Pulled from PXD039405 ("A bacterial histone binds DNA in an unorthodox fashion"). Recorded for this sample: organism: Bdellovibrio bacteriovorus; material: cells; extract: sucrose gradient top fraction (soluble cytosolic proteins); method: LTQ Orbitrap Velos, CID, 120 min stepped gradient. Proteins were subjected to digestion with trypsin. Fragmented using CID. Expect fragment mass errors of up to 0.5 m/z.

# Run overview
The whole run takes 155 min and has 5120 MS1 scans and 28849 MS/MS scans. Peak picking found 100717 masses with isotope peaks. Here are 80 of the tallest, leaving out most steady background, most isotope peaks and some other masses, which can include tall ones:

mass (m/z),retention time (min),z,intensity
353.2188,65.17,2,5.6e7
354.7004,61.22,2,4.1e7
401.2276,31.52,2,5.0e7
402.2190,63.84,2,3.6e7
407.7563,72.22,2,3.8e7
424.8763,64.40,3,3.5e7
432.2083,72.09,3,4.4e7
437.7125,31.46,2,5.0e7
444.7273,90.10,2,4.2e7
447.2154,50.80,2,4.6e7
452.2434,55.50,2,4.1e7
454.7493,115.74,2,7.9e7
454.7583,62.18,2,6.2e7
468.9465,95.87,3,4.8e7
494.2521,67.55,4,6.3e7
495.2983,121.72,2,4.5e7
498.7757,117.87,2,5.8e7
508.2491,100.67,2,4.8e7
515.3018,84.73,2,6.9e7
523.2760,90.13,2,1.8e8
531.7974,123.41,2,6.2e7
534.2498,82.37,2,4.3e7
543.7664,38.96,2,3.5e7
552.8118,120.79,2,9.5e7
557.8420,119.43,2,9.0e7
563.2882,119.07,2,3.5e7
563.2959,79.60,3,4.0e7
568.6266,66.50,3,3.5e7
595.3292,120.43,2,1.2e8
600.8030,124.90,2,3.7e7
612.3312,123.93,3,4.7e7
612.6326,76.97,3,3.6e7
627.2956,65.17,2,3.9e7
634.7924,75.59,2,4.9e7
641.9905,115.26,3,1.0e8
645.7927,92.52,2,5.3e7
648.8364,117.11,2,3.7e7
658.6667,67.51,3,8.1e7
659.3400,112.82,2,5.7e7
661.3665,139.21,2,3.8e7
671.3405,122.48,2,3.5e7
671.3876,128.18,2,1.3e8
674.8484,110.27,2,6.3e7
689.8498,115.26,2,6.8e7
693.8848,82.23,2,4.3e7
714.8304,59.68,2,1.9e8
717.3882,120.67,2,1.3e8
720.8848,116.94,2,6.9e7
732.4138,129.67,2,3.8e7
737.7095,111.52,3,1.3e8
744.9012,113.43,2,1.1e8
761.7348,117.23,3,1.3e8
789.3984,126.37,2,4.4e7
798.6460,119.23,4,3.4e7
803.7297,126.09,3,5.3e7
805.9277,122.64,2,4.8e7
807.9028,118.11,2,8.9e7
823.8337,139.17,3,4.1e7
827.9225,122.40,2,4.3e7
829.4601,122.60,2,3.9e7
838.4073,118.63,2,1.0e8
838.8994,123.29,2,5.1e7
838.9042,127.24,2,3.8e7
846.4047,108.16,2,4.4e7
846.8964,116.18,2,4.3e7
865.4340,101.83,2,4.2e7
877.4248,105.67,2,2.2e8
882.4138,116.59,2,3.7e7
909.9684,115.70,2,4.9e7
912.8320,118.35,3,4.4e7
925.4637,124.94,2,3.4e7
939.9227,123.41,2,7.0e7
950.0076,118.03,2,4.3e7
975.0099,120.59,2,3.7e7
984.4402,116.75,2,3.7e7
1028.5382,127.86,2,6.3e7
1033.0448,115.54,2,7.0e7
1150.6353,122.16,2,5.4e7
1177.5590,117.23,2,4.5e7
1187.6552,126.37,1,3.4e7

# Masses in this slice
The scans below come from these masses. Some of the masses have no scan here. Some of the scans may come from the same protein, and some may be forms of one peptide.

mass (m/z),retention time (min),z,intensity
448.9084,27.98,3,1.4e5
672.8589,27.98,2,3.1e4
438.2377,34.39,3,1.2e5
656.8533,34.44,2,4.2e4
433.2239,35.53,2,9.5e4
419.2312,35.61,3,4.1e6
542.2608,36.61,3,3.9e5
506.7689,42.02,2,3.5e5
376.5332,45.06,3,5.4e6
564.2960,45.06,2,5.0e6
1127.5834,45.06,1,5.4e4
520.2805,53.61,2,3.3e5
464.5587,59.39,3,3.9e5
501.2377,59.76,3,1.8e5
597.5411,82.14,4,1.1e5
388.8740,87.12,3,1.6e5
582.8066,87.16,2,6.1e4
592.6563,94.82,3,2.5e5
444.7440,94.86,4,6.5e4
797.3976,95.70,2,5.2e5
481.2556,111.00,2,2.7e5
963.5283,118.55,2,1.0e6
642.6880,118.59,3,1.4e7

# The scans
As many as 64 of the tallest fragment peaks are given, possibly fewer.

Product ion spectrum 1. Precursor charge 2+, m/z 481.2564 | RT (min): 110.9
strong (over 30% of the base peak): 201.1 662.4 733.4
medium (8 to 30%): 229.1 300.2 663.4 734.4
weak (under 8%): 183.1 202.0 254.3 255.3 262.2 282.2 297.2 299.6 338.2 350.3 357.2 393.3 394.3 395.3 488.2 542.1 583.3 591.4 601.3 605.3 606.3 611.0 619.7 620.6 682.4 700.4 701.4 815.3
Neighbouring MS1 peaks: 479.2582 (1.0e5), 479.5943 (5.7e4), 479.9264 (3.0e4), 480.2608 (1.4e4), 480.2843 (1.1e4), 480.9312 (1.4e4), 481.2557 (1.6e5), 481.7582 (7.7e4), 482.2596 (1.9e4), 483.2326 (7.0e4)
Potential peptides:
#1 DLAGMLVDK - 99%
Annotation: a2 201.1 | b2 229.1 | y2 262.2 | b3 300.2 | b4 357.2 | b6 601.3 | y5 605.3 | y5 isotope 606.3 | y6 662.4 | y6 isotope 663.4 | b7 700.4 | b7 isotope 701.4 | y7 733.4 | y7 isotope 734.4

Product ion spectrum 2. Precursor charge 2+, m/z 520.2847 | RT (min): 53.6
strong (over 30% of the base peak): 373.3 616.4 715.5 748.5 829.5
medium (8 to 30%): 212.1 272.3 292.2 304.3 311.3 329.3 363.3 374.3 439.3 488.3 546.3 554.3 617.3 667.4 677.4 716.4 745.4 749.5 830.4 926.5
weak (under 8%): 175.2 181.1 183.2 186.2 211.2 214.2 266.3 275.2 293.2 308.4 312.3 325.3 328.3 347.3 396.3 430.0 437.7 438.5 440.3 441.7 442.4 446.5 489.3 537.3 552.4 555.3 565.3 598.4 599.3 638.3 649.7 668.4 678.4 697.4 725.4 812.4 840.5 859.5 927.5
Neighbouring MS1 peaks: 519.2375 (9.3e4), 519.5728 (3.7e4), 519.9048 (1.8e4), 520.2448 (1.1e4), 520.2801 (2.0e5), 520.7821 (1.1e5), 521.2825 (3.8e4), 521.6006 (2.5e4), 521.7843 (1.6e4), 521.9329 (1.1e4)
Potential peptides:
#1 IPNVQDTPR - 90%
Annotation: y1 175.2 | a2 183.2 | b2 211.2 | y2 272.3 | b3 325.3 | y3 373.3 | y3 isotope 374.3 | a4 396.3 | y4 488.3 | y4 isotope 489.3 | b5 552.4 | y5-H2O 598.4 | y5 616.4 | y5 isotope 617.3 | b6 667.4 | b6 isotope 668.4 | y6-H2O 697.4 | y6 715.5 | y6 isotope 716.4 | y7-NH3 812.4 | y7 829.5 | y7 isotope 830.4 | y8 926.5 | y8 isotope 927.5

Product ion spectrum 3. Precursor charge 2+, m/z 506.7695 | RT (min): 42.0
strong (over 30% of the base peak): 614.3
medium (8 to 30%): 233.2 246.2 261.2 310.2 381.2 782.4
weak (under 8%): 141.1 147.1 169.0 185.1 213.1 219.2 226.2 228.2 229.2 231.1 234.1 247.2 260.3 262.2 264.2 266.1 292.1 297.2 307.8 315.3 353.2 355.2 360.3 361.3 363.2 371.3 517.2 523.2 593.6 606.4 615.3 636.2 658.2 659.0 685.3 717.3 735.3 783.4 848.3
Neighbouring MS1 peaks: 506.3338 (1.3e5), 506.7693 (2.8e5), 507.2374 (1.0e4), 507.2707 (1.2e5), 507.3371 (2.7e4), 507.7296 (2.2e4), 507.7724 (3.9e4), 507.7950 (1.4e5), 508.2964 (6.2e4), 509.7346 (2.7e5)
Potential peptides:
#1 ETPAPQEIK - 99%
Annotation: y1 147.1 | b2-H2O 213.1 | b2 231.1 | y2 260.3 | y5 2+ 307.8 | b3-H2O 310.2 | b4-H2O 381.2 | y4 517.2 | y5 614.3 | y5 isotope 615.3 | y6 685.3 | y7 782.4 | y7 isotope 783.4 | b8-H2O 848.3

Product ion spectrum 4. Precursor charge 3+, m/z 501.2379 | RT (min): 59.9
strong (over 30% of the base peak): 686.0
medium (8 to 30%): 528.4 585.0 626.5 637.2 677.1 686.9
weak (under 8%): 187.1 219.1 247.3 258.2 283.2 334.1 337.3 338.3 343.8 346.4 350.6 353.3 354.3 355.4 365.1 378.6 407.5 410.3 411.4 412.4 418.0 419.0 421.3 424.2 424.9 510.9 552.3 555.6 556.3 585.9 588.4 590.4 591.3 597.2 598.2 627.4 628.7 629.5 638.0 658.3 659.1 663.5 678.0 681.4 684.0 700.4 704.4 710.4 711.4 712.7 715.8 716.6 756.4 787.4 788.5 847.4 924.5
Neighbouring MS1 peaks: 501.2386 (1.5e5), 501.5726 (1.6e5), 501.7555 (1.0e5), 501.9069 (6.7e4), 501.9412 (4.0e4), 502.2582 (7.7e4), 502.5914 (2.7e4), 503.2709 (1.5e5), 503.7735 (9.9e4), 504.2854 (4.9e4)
Potential peptides:
#1 ADM[+15.9949]LAHHLMQYR - 99%
Annotation: y6 2+ 424.2 | y8 2+ 528.4 | y9 2+ 585.0 | y4 597.2 | y4 isotope 598.2 | b6-H2O 637.2 | y10 2+ 658.3 | y5 710.4 | y5 isotope 711.4

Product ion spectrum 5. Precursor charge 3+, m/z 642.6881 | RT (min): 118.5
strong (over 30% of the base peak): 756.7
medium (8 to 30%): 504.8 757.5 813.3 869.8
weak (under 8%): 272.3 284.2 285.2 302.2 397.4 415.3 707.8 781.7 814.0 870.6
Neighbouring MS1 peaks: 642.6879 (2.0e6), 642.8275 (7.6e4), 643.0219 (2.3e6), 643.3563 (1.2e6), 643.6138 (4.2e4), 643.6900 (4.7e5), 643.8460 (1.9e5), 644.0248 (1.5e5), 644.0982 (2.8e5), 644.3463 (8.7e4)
Potential peptides:
#1 STILPETIGLTFAVHNGR - 60%
#2 something else - 40%
Annotation: b3-H2O 284.2 | b3 302.2 | b4 415.3 | y14 2+ 756.7 | y15 2+ 813.3 | y16 2+ 869.8

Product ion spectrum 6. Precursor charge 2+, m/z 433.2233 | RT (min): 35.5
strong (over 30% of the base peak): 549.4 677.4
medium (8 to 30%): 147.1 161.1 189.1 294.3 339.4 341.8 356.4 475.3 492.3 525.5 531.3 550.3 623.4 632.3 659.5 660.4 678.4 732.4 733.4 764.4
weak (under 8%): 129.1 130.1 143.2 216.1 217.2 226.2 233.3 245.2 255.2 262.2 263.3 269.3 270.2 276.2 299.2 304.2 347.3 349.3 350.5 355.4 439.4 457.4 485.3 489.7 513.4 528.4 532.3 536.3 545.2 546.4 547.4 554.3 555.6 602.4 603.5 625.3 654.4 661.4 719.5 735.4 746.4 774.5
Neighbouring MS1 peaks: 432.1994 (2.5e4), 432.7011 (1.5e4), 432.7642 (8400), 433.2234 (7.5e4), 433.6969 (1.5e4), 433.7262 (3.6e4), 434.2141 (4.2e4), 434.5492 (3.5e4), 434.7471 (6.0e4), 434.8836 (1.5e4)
Potential peptides:
#1 TSQGTPFK - 99%
Annotation: y1-H2O 129.1 | y1 147.1 | a2 161.1 | b2 189.1 | y2-H2O 276.2 | y2 294.3 | b3-H2O 299.2 | y6 2+ 339.4 | b5 475.3 | y4 492.3 | y5-H2O 531.3 | y5 549.4 | y5 isotope 550.3 | b6-H2O 554.3 | y6-H2O 659.5 | y6-NH3 660.4 | y6-NH3 isotope 661.4 | y6 677.4 | y6 isotope 678.4 | b7 719.5 | y7-H2O 746.4 | y7 764.4

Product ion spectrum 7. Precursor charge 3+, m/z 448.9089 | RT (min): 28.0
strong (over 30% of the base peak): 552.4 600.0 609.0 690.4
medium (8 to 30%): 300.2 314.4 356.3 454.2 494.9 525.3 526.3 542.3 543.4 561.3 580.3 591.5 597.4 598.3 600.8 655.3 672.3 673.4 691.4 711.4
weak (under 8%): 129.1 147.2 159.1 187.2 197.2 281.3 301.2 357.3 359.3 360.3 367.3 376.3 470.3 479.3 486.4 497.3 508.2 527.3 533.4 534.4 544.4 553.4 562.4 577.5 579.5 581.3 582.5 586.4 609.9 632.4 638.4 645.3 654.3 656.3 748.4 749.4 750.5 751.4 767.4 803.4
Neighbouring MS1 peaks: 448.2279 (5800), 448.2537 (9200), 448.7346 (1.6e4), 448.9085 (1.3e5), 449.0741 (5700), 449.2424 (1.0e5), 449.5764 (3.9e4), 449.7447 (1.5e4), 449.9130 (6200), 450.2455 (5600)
Potential peptides:
#1 KIDNALEK[+57.0215]NDK - 85%
#2 something else - 15%
Annotation: y1-H2O 129.1 | y1 147.2 | y3 376.3 | b4-NH3 454.2 | y8 2+ 494.9 | b5 or b9 2+ 542.3 | y9 2+ 552.4 | y4 561.3 | y4 isotope 562.4 | b10 2+ 600.0 | y10 2+ 609.0 | b6 655.3 | b6 isotope 656.3 | y5 690.4 | y5 isotope 691.4 | y6 803.4

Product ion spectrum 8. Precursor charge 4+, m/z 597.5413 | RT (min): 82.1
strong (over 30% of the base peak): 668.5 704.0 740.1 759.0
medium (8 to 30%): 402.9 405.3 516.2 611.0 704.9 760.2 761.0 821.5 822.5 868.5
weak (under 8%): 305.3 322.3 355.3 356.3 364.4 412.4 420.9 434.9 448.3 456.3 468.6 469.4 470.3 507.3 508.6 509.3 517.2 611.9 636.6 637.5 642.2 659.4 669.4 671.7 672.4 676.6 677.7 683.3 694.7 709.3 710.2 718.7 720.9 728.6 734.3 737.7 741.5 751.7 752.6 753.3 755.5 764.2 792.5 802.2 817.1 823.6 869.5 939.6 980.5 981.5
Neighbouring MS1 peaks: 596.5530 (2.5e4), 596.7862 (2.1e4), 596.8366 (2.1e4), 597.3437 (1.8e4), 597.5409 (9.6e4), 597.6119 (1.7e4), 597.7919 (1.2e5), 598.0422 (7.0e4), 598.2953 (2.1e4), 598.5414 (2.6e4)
Potential peptides:
#1 IGGLNHYLLADGM[+15.9949]PDERENTR - 99%
Annotation: y6 2+ 402.9 | y10 2+ 611.0 | y11 2+ 668.5 | y12 2+ 704.0 | y19 3+ 740.1 | b7 755.5 | y20 3+ 759.0 | b8 868.5 | b8 isotope 869.5 | b9 981.5

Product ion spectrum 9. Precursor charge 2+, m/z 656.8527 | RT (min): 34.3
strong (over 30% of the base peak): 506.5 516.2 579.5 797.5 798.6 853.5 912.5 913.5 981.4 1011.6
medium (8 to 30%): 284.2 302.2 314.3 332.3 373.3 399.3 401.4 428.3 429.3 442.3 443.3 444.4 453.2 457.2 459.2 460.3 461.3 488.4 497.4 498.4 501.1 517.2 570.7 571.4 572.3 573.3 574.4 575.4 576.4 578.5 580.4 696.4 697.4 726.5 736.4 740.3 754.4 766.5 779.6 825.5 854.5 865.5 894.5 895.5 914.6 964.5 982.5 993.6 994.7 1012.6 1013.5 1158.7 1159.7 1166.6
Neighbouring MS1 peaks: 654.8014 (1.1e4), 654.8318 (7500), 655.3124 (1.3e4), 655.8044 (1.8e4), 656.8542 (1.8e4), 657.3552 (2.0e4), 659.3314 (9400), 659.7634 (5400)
Potential peptides:
#1 GPFVDTHVQK[+57.0215]K - 90%
Annotation: b3-H2O 284.2 | b3 302.2 | y2-H2O 314.3 | y2 332.3 | a4 373.3 | y6 2+ 399.3 | b4 401.4 | y3-H2O 442.3 | y3-NH3 443.3 | y3-NH3 isotope 444.4 | y3 460.3 | y3 isotope 461.3 | y8 2+ 506.5 | b5 516.2 | b5 isotope 517.2 | y5 696.4 | b7-H2O 736.4 | b7 754.4 | y6 797.5 | y6 isotope 798.6 | a8 825.5 | b8 853.5 | y7-H2O 894.5 | y7 912.5 | y7 isotope 913.5 | b9-NH3 964.5 | b9 981.4 | b9 isotope 982.5 | y8-H2O 993.6 | y8-H2O isotope 994.7 | y8 1011.6 | y8 isotope 1012.6 | y9 1158.7 | y9 isotope 1159.7 | b10 1166.6

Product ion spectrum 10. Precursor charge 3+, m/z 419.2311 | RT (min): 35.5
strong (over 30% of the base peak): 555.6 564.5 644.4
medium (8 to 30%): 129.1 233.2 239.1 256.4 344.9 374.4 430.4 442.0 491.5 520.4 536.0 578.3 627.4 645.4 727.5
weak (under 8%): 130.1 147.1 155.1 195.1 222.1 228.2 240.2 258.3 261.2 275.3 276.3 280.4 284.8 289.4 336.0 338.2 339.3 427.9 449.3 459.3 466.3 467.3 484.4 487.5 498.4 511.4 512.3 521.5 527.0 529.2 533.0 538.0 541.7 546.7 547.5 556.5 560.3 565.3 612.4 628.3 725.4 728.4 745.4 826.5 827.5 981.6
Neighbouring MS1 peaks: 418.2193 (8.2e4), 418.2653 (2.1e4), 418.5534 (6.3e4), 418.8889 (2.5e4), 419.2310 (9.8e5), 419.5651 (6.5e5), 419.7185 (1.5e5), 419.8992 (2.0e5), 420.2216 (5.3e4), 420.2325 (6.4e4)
Potential peptides:
#1 KGPFVDTHVQK - 99%
Annotation: y1-H2O 129.1 | y4 2+ or b5-H2O 2+ 256.4 | y2-NH3 258.3 | y2 275.3 | y3 374.4 | b4 430.4 | b8 2+ 442.0 | y8 2+ 487.5 | b9 2+ 491.5 | y9 2+ 536.0 | b10 2+ 555.6 | y10 2+ 564.5 | y5 612.4 | b6-NH3 627.4 | b6-NH3 isotope 628.3 | b6 644.4 | b6 isotope 645.4 | y6 727.5 | b7 745.4 | y7 826.5 | y7 isotope 827.5 | b9 981.6

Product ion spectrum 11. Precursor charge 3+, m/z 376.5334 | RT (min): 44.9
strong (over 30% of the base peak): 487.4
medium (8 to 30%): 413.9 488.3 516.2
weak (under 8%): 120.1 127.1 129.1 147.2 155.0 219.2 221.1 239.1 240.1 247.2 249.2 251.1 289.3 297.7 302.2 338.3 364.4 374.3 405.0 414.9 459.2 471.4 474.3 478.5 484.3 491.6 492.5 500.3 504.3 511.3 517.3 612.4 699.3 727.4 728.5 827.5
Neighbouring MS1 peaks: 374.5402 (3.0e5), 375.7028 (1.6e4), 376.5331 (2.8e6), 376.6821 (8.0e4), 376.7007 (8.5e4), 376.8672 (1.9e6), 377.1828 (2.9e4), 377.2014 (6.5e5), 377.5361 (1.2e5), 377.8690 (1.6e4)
Against scan 10, this peptide measures about 128.09 Da lighter. Shared peaks include that scan's y3, y5, y6 and y8 2+. Moved by the same mass: that scan's b4 to 302.2 (b3 here), b6 to 516.2 (b5 here).
Potential peptides:
#1 GPFVDTHVQK - 99%
Annotation: imm(F) 120.1 | a2 127.1 | b2 155.0 | y5-H2O 2+ 297.7 | b3 302.2 | y6 2+ 364.4 | y3 374.3 | y7 2+ 413.9 | y8 2+ 487.4 | b5 516.2 | b5 isotope 517.3 | y5 612.4 | y6 727.4 | y6 isotope 728.5

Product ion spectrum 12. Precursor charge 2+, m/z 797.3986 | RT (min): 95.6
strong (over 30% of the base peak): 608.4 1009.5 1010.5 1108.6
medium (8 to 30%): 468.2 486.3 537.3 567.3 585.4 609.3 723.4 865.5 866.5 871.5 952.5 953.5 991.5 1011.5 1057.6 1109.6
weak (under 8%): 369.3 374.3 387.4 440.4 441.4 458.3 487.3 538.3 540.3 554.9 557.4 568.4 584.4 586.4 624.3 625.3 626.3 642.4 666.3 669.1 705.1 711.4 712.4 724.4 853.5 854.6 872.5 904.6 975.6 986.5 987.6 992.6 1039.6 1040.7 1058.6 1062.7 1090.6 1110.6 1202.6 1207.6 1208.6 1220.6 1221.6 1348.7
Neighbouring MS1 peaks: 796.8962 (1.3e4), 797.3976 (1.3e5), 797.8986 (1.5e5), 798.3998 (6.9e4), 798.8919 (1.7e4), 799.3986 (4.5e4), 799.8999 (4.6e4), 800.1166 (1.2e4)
Potential peptides:
#1 SGLEVVGSAADAYQAR - 99%
Annotation: b4-H2O 369.3 | y3 374.3 | b4 387.4 | a5 458.3 | b5-H2O 468.2 | b5 486.3 | b5 isotope 487.3 | y4 537.3 | y4 isotope 538.3 | y11 2+ 554.9 | a6 557.4 | b6-H2O 567.3 | b6 585.4 | b6 isotope 586.4 | y5 608.4 | y5 isotope 609.3 | b7-H2O 624.3 | b7 642.4 | b8-H2O 711.4 | b8-H2O isotope 712.4 | y6 723.4 | y6 isotope 724.4 | b10-H2O 853.5 | b10-H2O isotope 854.6 | y8 865.5 | y8 isotope 866.5 | b10 871.5 | b10 isotope 872.5 | y9 952.5 | y9 isotope 953.5 | b11 986.5 | b11 isotope 987.6 | y10-H2O 991.5 | y10 1009.5 | y10 isotope 1010.5 | b12-H2O 1039.6 | b12-H2O isotope 1040.7 | b12 1057.6 | b12 isotope 1058.6 | y11-H2O 1090.6 | y11 1108.6 | y11 isotope 1109.6 | b13-H2O 1202.6 | y12 1207.6 | y12 isotope 1208.6 | b13 1220.6 | b13 isotope 1221.6 | b14 1348.7

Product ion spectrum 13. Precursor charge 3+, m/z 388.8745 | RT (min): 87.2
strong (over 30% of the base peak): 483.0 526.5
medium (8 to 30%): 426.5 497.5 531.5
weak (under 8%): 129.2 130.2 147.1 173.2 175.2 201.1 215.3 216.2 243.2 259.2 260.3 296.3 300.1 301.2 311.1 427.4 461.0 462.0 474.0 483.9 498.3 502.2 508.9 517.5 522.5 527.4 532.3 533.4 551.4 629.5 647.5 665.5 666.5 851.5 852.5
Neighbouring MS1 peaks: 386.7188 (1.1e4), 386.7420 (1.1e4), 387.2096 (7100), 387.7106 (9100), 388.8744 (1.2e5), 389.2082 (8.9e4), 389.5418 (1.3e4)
Potential peptides:
#1 LSLGEYAHFK - 99%
Annotation: y1 147.1 | a2 173.2 | b2 201.1 | b3-H2O 296.3 | y7 2+ 426.5 | y8 2+ 483.0 | y4 502.2 | y9-H2O 2+ 517.5 | y9 2+ 526.5 | y5 665.5 | y5 isotope 666.5 | y7 851.5

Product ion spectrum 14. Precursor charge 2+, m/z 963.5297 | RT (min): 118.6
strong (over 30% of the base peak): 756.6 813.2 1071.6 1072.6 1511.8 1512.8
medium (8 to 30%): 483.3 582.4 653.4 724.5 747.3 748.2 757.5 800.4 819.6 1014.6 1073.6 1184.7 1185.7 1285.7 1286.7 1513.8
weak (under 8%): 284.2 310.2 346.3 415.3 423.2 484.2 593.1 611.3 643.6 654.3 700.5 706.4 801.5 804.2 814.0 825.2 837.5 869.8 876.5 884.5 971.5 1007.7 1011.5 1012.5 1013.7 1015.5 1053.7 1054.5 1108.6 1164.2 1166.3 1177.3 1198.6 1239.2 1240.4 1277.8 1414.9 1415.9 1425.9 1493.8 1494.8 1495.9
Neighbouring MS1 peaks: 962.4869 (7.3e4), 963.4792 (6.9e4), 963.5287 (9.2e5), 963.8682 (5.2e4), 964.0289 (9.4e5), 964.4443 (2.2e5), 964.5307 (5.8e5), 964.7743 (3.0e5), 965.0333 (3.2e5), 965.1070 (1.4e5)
Potential peptides:
#1 STILPETIGLTFAVHNGR - 99%
Annotation: b3-H2O 284.2 | y3 346.3 | b4 415.3 | y4 483.3 | y4 isotope 484.2 | y5 582.4 | y12 2+ 643.6 | y6 653.4 | y6 isotope 654.3 | b7-H2O 724.5 | y14-H2O 2+ 747.3 | y14 2+ 756.6 | y7 800.4 | y7 isotope 801.5 | y15 2+ 813.2 | b8-H2O 837.5 | b10-H2O 1007.7 | y9 1014.6 | y9 isotope 1015.5 | y10-H2O 1053.7 | y10 1071.6 | y10 isotope 1072.6 | b11-H2O 1108.6 | y11 1184.7 | y11 isotope 1185.7 | y12 1285.7 | y12 isotope 1286.7 | y13 1414.9 | b14-H2O 1425.9 | y14-H2O 1493.8 | y14 1511.8 | y14 isotope 1512.8

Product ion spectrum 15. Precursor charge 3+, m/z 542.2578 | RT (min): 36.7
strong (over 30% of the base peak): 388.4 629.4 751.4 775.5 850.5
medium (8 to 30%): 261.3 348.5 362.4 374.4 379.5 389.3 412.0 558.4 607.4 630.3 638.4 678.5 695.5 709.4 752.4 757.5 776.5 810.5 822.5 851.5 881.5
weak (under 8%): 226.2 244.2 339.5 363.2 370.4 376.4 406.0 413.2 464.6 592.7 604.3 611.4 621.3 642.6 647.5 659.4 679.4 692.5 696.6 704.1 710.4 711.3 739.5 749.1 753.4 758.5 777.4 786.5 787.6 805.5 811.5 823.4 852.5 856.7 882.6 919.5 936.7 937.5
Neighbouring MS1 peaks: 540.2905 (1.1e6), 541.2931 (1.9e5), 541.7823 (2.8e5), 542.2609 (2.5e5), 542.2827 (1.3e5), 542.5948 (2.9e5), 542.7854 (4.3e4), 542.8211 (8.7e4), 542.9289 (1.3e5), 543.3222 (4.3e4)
Potential peptides:
#1 M[+15.9949]GHVYFVPAEHHGK - 90%
Annotation: y7 2+ 388.4 | b5 604.3 | y5 607.4 | y6 678.5 | y6 isotope 679.4 | y13 2+ 739.5 | b6 751.4 | b6 isotope 752.4 | y7 775.5 | y7 isotope 776.5 | b7 850.5 | b7 isotope 851.5

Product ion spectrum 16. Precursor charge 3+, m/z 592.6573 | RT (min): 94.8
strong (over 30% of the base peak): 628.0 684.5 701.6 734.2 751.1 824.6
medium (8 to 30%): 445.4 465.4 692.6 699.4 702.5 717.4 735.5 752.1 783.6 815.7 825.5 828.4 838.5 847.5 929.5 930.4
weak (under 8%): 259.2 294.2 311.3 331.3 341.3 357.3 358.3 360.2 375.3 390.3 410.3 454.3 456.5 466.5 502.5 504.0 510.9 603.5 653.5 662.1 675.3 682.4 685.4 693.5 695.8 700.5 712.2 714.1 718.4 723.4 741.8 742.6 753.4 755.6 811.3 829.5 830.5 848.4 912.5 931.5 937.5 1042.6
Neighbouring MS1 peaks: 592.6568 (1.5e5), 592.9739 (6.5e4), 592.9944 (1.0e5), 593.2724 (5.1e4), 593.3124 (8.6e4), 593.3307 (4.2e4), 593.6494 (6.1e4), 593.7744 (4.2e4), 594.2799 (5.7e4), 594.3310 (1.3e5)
Potential peptides:
#1 KFVPVYITENMIGHK - 99%
Annotation: y3 341.3 | b3-H2O 357.3 | b3 375.3 | y8 2+ 465.4 | y10 2+ 603.5 | y6-NH3 682.4 | y12-H2O 2+ 692.6 | y6 699.4 | y6 isotope 700.5 | y12 2+ 701.6 | b6-NH3 717.4 | y13 2+ 751.1 | b14 2+ or y14-H2O 2+ 815.7 | y14 2+ 824.6 | y7 828.4 | b7 847.5 | b7 isotope 848.4 | y8-NH3 912.5 | y8 929.5 | y8 isotope 930.4 | y9 1042.6

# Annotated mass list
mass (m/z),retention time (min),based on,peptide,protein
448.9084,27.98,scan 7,KIDNALEK[+57.0215]NDK,rpsS
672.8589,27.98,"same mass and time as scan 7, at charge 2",KIDNALEK[+57.0215]NDK,rpsS
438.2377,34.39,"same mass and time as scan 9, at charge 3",GPFVDTHVQK[+57.0215]K,rpsS
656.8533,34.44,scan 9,GPFVDTHVQK[+57.0215]K,rpsS
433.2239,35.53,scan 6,TSQGTPFK,xdhB
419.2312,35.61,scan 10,KGPFVDTHVQK,rpsS
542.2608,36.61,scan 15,M[+15.9949]GHVYFVPAEHHGK,cheB
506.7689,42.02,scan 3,ETPAPQEIK,cheB
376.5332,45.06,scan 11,GPFVDTHVQK,rpsS
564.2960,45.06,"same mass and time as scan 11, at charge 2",GPFVDTHVQK,rpsS
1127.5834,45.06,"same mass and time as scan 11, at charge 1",GPFVDTHVQK,rpsS
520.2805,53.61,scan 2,IPNVQDTPR,xdhB
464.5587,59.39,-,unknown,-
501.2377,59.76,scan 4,ADM[+15.9949]LAHHLMQYR,cheB
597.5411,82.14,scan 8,IGGLNHYLLADGM[+15.9949]PDERENTR,cheB
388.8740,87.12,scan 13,LSLGEYAHFK,xdhB
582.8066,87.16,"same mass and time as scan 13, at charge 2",LSLGEYAHFK,xdhB
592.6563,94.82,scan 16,KFVPVYITENMIGHK,rpsS
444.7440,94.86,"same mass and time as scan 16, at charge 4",KFVPVYITENMIGHK,rpsS
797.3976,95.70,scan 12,SGLEVVGSAADAYQAR,cheB
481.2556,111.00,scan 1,DLAGMLVDK,cheB
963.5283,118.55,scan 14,STILPETIGLTFAVHNGR,rpsS
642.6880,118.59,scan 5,STILPETIGLTFAVHNGR (uncertain),"rpsS, if the peptide is right"

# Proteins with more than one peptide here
- Scans 1, 3, 4, 8, 12 and 15: 6 peptides of Probable chemoreceptor glutamine deamidase CheD (cheB, Q6MQ99). These scans cover residues 40-60, 194-209, 284-292, 307-315, 396-409 and 504-515 of its 520 residues.
- Scans 2, 6 and 13: 3 peptides of Xanthine dehydrogenase, C-terminal subunit (xdhB, Q6MJY2). These scans cover residues 594-603, 613-620 and 698-706 of its 775 residues.
- Scans 7, 9, 10, 11, 14 and 16: 6 peptides of Small ribosomal subunit protein uS19 (rpsS, Q6MJ18). These scans cover residues 7-28 and 38-70 of its 95 residues. Scan 5 may belong here too.